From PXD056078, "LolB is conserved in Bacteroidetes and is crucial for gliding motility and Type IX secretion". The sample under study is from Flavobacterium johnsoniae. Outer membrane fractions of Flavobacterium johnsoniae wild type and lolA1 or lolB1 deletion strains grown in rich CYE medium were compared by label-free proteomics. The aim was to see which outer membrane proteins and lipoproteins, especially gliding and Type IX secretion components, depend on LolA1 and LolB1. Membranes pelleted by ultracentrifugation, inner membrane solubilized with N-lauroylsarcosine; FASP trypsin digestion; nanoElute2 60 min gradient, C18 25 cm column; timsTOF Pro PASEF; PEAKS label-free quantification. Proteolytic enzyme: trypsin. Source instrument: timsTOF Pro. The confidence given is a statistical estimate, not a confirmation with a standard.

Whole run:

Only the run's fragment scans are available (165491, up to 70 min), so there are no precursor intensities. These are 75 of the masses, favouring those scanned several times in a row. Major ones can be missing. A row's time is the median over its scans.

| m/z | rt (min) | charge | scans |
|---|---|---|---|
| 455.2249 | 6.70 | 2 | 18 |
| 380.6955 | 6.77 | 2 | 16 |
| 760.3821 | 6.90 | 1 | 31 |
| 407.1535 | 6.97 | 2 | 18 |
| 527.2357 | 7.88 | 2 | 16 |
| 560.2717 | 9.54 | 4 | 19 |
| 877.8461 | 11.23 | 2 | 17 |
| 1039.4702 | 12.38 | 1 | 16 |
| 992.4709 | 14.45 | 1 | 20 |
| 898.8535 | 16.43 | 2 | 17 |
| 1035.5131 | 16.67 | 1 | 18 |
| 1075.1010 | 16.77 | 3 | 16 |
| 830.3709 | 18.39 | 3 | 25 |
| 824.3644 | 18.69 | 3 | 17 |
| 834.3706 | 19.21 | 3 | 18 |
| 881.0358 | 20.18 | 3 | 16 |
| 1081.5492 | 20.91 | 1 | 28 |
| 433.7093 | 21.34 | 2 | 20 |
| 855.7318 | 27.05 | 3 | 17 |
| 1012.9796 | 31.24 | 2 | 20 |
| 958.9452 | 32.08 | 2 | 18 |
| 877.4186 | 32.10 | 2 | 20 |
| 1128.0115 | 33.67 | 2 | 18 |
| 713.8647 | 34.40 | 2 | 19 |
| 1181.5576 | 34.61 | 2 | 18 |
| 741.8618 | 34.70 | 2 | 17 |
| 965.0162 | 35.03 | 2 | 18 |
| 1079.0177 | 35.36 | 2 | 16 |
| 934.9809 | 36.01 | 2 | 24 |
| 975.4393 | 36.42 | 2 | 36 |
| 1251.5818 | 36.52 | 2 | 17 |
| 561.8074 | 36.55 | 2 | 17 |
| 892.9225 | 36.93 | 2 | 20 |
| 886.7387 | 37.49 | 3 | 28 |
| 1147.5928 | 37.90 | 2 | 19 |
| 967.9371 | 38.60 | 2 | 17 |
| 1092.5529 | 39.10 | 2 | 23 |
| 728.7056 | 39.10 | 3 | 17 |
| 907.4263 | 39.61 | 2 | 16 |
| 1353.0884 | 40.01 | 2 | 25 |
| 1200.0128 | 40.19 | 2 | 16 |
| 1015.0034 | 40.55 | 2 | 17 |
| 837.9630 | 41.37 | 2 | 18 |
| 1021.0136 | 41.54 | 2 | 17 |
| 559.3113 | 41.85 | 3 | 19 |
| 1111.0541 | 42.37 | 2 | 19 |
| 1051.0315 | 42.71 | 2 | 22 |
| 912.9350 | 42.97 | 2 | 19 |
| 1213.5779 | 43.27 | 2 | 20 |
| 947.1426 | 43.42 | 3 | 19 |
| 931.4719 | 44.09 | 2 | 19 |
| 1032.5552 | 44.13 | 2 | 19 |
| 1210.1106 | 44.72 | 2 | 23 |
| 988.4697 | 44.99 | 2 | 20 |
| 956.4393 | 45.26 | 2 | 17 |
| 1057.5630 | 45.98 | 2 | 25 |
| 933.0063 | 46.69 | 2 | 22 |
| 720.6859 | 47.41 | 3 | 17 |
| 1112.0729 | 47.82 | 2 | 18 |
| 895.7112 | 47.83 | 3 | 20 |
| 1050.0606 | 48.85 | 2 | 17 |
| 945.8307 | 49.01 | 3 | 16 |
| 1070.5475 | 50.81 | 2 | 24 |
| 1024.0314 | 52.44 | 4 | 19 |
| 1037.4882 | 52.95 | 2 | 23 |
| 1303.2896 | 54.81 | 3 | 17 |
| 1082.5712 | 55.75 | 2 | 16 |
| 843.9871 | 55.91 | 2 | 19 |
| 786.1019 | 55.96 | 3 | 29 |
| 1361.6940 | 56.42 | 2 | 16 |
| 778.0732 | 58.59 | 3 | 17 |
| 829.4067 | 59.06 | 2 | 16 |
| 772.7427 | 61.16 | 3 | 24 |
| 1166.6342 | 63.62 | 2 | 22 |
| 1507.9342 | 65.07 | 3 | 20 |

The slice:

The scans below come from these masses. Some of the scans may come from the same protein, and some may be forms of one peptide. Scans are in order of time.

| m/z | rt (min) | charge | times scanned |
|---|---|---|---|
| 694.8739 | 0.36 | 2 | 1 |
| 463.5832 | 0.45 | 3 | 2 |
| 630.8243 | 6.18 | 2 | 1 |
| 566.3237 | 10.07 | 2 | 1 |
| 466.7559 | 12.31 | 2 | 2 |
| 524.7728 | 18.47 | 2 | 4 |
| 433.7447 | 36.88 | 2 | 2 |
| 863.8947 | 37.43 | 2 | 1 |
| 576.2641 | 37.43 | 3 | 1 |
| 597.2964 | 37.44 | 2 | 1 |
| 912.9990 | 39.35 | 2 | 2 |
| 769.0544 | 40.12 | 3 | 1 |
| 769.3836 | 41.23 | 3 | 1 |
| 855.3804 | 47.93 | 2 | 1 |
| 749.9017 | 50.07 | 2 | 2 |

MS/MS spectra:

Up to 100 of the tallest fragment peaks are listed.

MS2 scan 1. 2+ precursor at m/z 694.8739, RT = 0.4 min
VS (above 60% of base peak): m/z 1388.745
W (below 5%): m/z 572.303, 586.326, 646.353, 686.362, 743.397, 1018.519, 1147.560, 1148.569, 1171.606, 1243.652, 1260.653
Marked peaks: precursor = 1388.745; precursor-NH3++ = 686.362; b6 = 743.397; y6 = 646.353; y11 = 1260.653; y9 = 1018.519; y10 = 1147.560; b10 = 1171.606
Assignment: KIEKEDNQSVAK
ID confidence: very likely, 90%

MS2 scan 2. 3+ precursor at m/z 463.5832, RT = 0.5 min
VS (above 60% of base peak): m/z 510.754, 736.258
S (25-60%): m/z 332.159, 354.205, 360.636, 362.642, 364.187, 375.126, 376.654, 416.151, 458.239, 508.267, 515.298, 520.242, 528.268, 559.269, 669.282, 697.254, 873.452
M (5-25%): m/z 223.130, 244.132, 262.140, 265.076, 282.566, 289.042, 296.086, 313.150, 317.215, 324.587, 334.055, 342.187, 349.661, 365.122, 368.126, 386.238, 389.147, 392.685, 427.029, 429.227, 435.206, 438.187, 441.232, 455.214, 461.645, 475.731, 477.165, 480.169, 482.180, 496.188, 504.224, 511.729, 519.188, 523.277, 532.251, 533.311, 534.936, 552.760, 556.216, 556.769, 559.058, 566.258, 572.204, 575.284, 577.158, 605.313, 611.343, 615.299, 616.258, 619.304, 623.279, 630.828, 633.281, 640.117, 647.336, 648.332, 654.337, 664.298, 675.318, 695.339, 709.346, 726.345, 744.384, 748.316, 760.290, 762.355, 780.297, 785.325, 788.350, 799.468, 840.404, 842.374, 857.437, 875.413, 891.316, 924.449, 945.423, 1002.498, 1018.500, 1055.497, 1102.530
Marked peaks: b3-NH3 = 354.205; b7-NH3 = 840.404; y3 = 317.215; b5-NH3 = 611.343; b7++ = 429.227; y11++ = 630.828; y4-H2O = 386.238; b7 = 857.437; b9-NH3 = 1055.497; y9 = 1018.500
Assignment: KIEKEDNQSVAK
ID confidence: very likely, 85%

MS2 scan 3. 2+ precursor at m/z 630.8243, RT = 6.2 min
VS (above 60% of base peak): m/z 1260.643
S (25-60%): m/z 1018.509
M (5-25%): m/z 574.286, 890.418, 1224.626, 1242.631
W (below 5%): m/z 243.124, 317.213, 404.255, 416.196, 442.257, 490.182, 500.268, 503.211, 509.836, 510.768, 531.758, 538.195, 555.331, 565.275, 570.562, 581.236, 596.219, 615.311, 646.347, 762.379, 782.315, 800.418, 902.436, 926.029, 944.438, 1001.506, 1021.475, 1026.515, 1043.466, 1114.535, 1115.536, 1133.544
Marked peaks: precursor = 1260.643; y9 = 1018.509; y10++ = 574.286; y8 = 890.418; y10-H2O++ = 565.275; y6 = 646.347; y4 = 404.255; b4 = 500.268; b10 M+1 = 1115.536; b10 = 1114.535; y9-NH3 = 1001.506; y3 = 317.213; b8 = 944.438
Assignment: IEKEDNQSVAK
ID confidence: near certain, 99%

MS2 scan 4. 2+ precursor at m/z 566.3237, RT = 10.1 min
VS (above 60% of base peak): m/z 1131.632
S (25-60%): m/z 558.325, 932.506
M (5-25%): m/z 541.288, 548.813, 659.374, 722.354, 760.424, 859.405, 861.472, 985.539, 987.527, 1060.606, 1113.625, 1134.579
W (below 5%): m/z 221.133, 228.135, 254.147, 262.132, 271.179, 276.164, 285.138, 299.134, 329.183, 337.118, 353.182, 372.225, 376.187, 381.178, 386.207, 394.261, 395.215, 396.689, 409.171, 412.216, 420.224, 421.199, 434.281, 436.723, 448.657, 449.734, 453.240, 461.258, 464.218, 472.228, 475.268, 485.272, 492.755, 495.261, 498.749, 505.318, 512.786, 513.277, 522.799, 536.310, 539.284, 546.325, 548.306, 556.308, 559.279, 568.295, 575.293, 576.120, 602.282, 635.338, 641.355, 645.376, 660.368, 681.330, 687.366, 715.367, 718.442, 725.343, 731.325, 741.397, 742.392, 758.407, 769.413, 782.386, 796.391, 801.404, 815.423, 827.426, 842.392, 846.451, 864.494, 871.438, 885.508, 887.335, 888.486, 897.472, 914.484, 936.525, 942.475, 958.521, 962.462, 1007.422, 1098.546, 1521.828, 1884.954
Marked peaks: y9 = 932.506; y5 = 558.325; y8 = 861.472; y10 = 1060.606; y7 = 760.424; y6 = 659.374; b10 = 985.539; int(PSN) = 299.134; y9-H2O = 914.484; b4 = 372.225; b6-H2O = 556.308; b5-H2O++ = 228.135; y6-H2O = 641.355; b9++ = 436.723; b8 = 758.407; b3-NH3 = 254.147; b3 = 271.179
Assignment: AKATTTPSNLK
ID confidence: near certain, 99%

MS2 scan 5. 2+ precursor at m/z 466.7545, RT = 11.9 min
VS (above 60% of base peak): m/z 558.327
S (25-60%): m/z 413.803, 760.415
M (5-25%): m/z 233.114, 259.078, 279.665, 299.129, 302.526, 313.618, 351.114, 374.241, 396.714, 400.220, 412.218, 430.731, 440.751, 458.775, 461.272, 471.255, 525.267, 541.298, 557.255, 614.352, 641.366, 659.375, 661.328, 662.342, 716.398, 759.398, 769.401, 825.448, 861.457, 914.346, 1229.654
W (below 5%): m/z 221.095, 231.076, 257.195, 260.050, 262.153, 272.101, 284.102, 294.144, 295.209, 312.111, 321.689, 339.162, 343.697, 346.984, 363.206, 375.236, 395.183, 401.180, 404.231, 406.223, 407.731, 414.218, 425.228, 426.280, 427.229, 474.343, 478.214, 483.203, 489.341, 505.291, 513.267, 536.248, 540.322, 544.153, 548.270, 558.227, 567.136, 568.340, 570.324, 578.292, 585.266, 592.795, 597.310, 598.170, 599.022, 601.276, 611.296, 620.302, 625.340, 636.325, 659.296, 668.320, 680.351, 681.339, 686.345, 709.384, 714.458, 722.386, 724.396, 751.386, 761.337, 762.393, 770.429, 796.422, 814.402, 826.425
Compared with scan 4, the neutral mass is about 199.14 Da lighter. Shared peaks include that scan's y5, y6, y7 and y8.
Marked peaks: y5 = 558.327; y7 = 760.415; y6 = 659.375; y4 = 461.272; int(PSNL) = 412.218; y6-H2O = 641.366; y3 = 374.241; y5++ = 279.665; y5-NH3 = 541.298; y8 = 861.457; y5-H2O = 540.322
Assignment: ATTTPSNLK
ID confidence: near certain, 99%

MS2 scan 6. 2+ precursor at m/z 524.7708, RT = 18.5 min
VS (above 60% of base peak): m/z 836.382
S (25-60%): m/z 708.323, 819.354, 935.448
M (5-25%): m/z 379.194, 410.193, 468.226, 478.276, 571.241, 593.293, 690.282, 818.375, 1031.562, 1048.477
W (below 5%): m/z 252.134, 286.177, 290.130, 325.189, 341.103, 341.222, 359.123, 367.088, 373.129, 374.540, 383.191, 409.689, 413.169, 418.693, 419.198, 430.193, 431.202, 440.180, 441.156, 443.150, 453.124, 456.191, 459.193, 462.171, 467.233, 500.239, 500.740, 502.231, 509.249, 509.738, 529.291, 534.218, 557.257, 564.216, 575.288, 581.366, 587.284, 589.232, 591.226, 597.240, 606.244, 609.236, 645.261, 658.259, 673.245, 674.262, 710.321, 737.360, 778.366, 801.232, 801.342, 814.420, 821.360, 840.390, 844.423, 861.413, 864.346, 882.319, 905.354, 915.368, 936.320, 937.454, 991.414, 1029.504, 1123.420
Marked peaks: y7 = 836.382; y6 = 708.323; y7-NH3 = 819.354; y8 = 935.448; y7-H2O = 818.375; y3 = 379.194; y5 = 593.293; y4 = 478.276; y8++ = 468.226; y7-H2O++ = 409.689; b3 = 341.222; y7++ = 418.693; y5-H2O = 575.288
Assignment: IVQDDVMTK
ID confidence: near certain, 99%

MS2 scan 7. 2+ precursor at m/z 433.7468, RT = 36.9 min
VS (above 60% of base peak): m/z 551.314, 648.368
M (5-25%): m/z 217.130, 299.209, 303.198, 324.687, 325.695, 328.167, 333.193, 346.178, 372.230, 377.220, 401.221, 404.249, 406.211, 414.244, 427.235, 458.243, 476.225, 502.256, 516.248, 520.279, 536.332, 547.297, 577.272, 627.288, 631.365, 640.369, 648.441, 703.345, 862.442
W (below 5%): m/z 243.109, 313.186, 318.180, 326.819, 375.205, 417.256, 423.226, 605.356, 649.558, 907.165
Marked peaks: y6 = 648.368; y5 = 551.314; y4 = 404.249; y3 = 303.198; y6++ = 324.687
Assignment: AFPFTVGK
ID confidence: very likely, 90%

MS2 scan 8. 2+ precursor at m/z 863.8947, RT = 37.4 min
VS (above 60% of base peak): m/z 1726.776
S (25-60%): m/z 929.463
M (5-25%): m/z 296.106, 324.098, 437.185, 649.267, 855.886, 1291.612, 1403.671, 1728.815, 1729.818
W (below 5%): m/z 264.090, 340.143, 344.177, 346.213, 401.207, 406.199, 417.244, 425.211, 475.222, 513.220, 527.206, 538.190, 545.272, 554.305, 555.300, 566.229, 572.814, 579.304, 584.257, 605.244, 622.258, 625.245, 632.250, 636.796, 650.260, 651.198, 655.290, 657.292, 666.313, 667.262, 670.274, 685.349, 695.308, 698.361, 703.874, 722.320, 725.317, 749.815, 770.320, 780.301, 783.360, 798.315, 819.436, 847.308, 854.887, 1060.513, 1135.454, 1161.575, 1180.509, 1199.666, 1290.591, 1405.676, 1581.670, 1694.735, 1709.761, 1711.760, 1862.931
Marked peaks: precursor = 1726.776; y8 = 929.463; y12 = 1403.671; b2 = 324.098; a2 = 296.106; b3 = 437.185; b5-H2O = 649.267; y9 = 1060.513; y5 = 554.305; y11 = 1290.591; precursor-H2O++ = 854.887; y10 = 1161.575; b6 = 798.315; b6-H2O = 780.301; y3 = 346.213; a6 = 770.320; y6 = 685.349; int(YIE) = 406.199; y4 = 417.244; int(IETM) = 475.222; b4 = 566.229; int(MHA) = 340.143; y11-H2O++ = 636.796
Assignment: C(+57.02)YIETMPFMHAAQK
ID confidence: near certain, 99%

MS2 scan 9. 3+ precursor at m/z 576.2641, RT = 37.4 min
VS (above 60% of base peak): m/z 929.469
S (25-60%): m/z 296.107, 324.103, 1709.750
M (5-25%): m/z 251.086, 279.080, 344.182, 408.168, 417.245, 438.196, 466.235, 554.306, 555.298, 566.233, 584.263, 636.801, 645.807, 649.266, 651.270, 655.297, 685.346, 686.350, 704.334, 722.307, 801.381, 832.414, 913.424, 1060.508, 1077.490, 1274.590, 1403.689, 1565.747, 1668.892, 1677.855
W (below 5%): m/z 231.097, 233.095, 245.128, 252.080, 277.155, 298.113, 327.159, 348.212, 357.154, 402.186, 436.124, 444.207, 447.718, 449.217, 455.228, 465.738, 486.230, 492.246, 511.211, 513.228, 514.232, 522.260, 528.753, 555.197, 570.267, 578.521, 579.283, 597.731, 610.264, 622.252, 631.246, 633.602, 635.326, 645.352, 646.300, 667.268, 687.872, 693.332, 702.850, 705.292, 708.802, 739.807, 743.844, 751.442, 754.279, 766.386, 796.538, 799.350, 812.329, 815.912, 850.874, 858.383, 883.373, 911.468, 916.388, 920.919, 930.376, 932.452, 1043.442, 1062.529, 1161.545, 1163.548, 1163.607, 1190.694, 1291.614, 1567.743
Same neutral mass as scan 8, in a different charge state and at about the same time. Recurring here: scan 8's b2, b4, y4, y5, y6, y8, y9 and y12.
Marked peaks: y8 = 929.469; a2 = 296.107; b2 = 324.103; y9 = 1060.508; y12 = 1403.689; y5 = 554.306; y11++ = 645.807; y6 = 685.346; y4 = 417.245; y7 = 832.414; b5-H2O = 649.266; b4 = 566.233; int(PFMHA) = 584.263; y11-H2O++ = 636.801; int(IET) = 344.182; precursor-H2O+++ = 570.267; int(ET) = 231.097; y10 = 1161.545; int(PF) = 245.128; int(PFMH) = 513.228; y12-H2O++ = 693.332; int(TM) = 233.095; int(YI) = 277.155; b5 = 667.268
Assignment: C(+57.02)YIETMPFMHAAQK
ID confidence: near certain, 99%

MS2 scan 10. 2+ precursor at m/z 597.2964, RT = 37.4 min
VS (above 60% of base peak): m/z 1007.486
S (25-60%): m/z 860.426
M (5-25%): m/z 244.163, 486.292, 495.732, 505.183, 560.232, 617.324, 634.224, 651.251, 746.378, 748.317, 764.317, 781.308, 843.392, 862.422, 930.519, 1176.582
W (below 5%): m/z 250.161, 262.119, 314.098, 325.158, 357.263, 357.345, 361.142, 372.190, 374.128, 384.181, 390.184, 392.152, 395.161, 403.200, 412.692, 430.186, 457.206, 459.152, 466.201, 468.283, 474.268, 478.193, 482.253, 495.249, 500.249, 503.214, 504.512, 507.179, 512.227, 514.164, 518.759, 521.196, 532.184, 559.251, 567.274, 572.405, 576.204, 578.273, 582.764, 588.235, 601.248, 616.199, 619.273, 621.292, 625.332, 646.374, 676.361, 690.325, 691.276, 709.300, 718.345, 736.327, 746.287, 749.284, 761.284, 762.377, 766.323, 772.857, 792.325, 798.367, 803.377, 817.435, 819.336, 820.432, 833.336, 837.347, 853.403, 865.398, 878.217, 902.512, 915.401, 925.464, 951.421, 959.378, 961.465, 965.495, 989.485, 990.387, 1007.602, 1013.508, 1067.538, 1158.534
Marked peaks: y8 = 1007.486; y7 = 860.426; y6 = 746.378; y5 = 617.324; y2 = 244.163; b5-NH3 = 560.232; y4 = 486.292; y7-NH3 = 843.392; y8-NH3++ = 495.732; int(FN) = 262.119; y8-H2O++ = 495.249; y4-H2O = 468.283; b5-H2O = 559.251; b7 = 837.347; b7-H2O = 819.336; b6-NH3 = 691.276; y8-H2O = 989.485; int(EMEI) = 503.214
Assignment: SVFNEMEIPK
ID confidence: near certain, 99%

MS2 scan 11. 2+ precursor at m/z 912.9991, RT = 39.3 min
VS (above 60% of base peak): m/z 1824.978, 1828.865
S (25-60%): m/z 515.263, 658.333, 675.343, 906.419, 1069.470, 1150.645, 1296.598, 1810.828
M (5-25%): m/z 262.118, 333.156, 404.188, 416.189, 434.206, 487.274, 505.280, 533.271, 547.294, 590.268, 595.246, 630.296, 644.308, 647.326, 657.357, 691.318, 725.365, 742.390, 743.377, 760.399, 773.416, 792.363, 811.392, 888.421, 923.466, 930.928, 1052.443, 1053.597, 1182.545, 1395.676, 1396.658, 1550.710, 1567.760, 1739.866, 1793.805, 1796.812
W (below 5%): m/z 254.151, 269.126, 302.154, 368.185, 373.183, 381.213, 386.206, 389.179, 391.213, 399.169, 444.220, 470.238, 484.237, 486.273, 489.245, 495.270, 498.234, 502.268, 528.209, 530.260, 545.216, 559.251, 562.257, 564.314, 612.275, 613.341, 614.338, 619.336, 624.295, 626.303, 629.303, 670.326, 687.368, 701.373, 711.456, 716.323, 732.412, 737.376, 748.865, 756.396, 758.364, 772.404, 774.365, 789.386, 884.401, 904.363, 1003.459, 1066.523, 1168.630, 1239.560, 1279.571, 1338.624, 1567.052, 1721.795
Marked peaks: -
Assignment: not identified

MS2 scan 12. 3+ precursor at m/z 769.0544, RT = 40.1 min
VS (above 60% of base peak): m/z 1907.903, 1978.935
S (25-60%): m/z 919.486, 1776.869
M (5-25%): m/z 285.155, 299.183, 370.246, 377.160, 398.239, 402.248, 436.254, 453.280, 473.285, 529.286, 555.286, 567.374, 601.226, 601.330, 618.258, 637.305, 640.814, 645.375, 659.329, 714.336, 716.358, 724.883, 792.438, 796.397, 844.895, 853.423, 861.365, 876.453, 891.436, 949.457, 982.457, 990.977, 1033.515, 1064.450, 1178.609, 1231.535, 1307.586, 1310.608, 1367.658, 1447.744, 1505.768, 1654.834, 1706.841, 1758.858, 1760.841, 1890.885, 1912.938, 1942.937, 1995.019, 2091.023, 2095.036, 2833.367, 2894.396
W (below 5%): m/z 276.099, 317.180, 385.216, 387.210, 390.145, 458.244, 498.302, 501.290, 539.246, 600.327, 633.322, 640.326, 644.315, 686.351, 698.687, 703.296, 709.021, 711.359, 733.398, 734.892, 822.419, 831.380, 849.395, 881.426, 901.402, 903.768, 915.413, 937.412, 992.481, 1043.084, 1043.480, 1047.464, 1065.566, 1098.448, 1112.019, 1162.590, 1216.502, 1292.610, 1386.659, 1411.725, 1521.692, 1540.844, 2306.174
Marked peaks: y18 = 1907.903; y19 = 1978.935; y17 = 1776.869; b5 = 398.239; a5 = 370.246; y10 = 1178.609; y15++ = 796.397; y16++ = 853.423; y18-NH3 = 1890.885; y13 = 1447.744; y5 = 645.375; y6 = 792.438; y16-NH3++ = 844.895; b16-H2O = 1367.658; y17-H2O = 1758.858; b6 = 529.286; b7 = 600.327; y11++ = 640.326; y4 = 498.302; a6 = 501.290; y3 = 385.216
Assignment: GGVLAMANSGPATNGSQFFITHK
ID confidence: near certain, 99%
Another precursor seems to contribute: DIM(+15.99)QNPYWAINR, 2+, precursor 768.87. Ions: y3 = 402.248; y4 = 473.285; b5 = 618.258; y7 = 919.486; b8 = 1064.450

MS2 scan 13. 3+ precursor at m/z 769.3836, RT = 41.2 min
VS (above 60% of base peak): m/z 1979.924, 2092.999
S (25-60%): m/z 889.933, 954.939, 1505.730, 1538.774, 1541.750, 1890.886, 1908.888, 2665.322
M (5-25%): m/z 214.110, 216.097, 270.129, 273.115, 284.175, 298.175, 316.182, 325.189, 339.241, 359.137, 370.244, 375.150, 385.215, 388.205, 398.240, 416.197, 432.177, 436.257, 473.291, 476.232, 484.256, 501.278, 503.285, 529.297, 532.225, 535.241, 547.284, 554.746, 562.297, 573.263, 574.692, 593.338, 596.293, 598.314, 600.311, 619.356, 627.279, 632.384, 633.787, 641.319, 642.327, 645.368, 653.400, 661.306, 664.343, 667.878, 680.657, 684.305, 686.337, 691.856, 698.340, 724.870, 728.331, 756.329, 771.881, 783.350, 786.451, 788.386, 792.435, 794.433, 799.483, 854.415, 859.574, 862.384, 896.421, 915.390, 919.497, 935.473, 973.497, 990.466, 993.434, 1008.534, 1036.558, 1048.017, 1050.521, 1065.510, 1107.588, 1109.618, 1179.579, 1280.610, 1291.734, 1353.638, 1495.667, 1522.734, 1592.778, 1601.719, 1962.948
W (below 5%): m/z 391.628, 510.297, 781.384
Compared with scan 12, the neutral mass is about 0.99 Da heavier. Shared peaks include that scan's b5, y3, y5 and y6. Moved by the same mass: that scan's y10 to 1179.579, y18 to 1908.888, y19 to 1979.924.
Marked peaks: y19 = 1979.924; y20 = 2092.999; y18++ = 954.939; y14 = 1505.730; y18 = 1908.888; y18-H2O = 1890.886; y13++ = 724.870; y15 = 1592.778; b5 = 398.240; y3 = 385.215; a5 = 370.244; y6 = 792.435; y10 = 1179.579; y19++ = 990.466; y5 = 645.368; b7 = 600.311; y11 = 1280.610; y15-NH3++ = 788.386; y6-NH3++ = 388.205; y2 = 284.175; y20+++ = 698.340
Assignment: GGVLAMANSGPATN(+0.98)GSQFFITHK
ID confidence: very likely, 90%
Competing matches: GGVLAMANSGPATNGSQ(+0.98)FFITHK (long shot, 10%)
Too few site-determining ions to place the modification firmly.

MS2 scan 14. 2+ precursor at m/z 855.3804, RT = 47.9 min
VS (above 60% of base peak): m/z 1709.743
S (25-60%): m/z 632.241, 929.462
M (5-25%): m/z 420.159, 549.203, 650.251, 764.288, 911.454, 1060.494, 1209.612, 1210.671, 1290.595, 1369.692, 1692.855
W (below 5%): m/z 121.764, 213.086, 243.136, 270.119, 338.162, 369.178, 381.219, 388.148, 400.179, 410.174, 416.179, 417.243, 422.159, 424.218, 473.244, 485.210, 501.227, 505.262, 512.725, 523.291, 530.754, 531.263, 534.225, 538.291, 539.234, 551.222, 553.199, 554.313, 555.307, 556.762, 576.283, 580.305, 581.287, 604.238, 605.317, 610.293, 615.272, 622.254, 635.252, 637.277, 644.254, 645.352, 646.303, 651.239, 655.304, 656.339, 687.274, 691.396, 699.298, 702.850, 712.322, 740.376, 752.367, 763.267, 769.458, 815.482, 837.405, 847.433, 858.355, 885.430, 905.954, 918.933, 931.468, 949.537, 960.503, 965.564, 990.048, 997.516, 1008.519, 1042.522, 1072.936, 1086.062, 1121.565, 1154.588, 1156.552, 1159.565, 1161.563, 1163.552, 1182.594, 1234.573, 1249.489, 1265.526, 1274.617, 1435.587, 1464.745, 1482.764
Compared with scan 9, the neutral mass is about 17.02 Da lighter. Recurring here: that scan's y4, y5, y8, y9 and y10. Shifted by that mass: scan 9's b4 to 549.203, b5 to 650.251.
Marked peaks: precursor = 1709.743; y8 = 929.462; b5-H2O = 632.241; b5 = 650.251; b4 = 549.203; b3 = 420.159; y9 = 1060.494; y11 = 1290.595; y5 = 554.313; y10++ = 581.287; y11-NH3++ = 637.277; y4 = 417.243; b6-H2O = 763.267; int(FMH) = 416.179; y10 = 1161.563; a5 = 622.254; y9++ = 530.754; int(PFMHAA) = 655.304; b12 = 1435.587
Assignment: C(+39.99)YIETMPFMHAAQK
ID confidence: likely, 70%

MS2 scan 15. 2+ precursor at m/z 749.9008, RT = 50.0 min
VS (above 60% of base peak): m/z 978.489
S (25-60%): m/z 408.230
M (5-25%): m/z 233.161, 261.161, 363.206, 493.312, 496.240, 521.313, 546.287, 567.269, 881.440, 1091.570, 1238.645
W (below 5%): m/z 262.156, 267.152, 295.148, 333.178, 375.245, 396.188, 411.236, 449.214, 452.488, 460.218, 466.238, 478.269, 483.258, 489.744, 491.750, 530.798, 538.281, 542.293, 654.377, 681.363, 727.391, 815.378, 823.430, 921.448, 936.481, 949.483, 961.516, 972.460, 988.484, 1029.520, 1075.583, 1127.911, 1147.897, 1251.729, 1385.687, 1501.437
Marked peaks: y9 = 978.489; b3 = 408.230; y11 = 1238.645; y10 = 1091.570; b2 = 261.161; a2 = 233.161; y4 = 496.240; y10++ = 546.287; b4 = 521.313; y8 = 881.440; y5 = 567.269; int(PSNLA) = 483.258; y12 = 1385.687; y9++ = 489.744; y3 = 333.178
Assignment: IFFLPSNLAYGEK
ID confidence: near certain, 99%

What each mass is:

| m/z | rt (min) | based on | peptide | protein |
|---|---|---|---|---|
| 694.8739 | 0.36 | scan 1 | KIEKEDNQSVAK | GCN5-related N-acetyltransferase (A5F9R4) |
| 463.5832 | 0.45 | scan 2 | KIEKEDNQSVAK | GCN5-related N-acetyltransferase (A5F9R4) |
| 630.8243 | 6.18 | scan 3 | IEKEDNQSVAK | GCN5-related N-acetyltransferase (A5F9R4) |
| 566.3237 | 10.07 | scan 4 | AKATTTPSNLK | ppiB |
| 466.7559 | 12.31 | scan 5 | ATTTPSNLK | ppiB |
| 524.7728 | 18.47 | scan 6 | IVQDDVMTK | ppiB |
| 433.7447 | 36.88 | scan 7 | AFPFTVGK | ppiB |
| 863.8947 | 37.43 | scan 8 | C(+57.02)YIETMPFMHAAQK | GCN5-related N-acetyltransferase (A5F9R4) |
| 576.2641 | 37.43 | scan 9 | C(+57.02)YIETMPFMHAAQK | GCN5-related N-acetyltransferase (A5F9R4) |
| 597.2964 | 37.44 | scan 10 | SVFNEMEIPK | GCN5-related N-acetyltransferase (A5F9R4) |
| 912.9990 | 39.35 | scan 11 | unlabelled | - |
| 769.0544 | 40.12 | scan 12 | GGVLAMANSGPATNGSQFFITHK | ppiB |
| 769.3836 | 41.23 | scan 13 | GGVLAMANSGPATN(+0.98)GSQFFITHK (site uncertain) | ppiB |
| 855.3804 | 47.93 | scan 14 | C(+39.99)YIETMPFMHAAQK (uncertain) | GCN5-related N-acetyltransferase (A5F9R4), if the peptide is right |
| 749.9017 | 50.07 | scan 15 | IFFLPSNLAYGEK | ppiB |

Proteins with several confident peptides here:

- Scans 1, 2, 3, 8, 9 and 10: 4 peptides of GCN5-related N-acetyltransferase (Fjoh_5056, A5F9R4). These scans cover residues 8-19, 23-32 and 118-131 of its 161 residues. Scan 14 may belong here too.
- Scans 4, 5, 6, 7, 12, 13 and 15: 6 peptides of peptidylprolyl isomerase (ppiB, Q8KRN2). These scans cover residues 134-156, 181-189, 238-248, 306-313 and 335-347 of its 372 residues.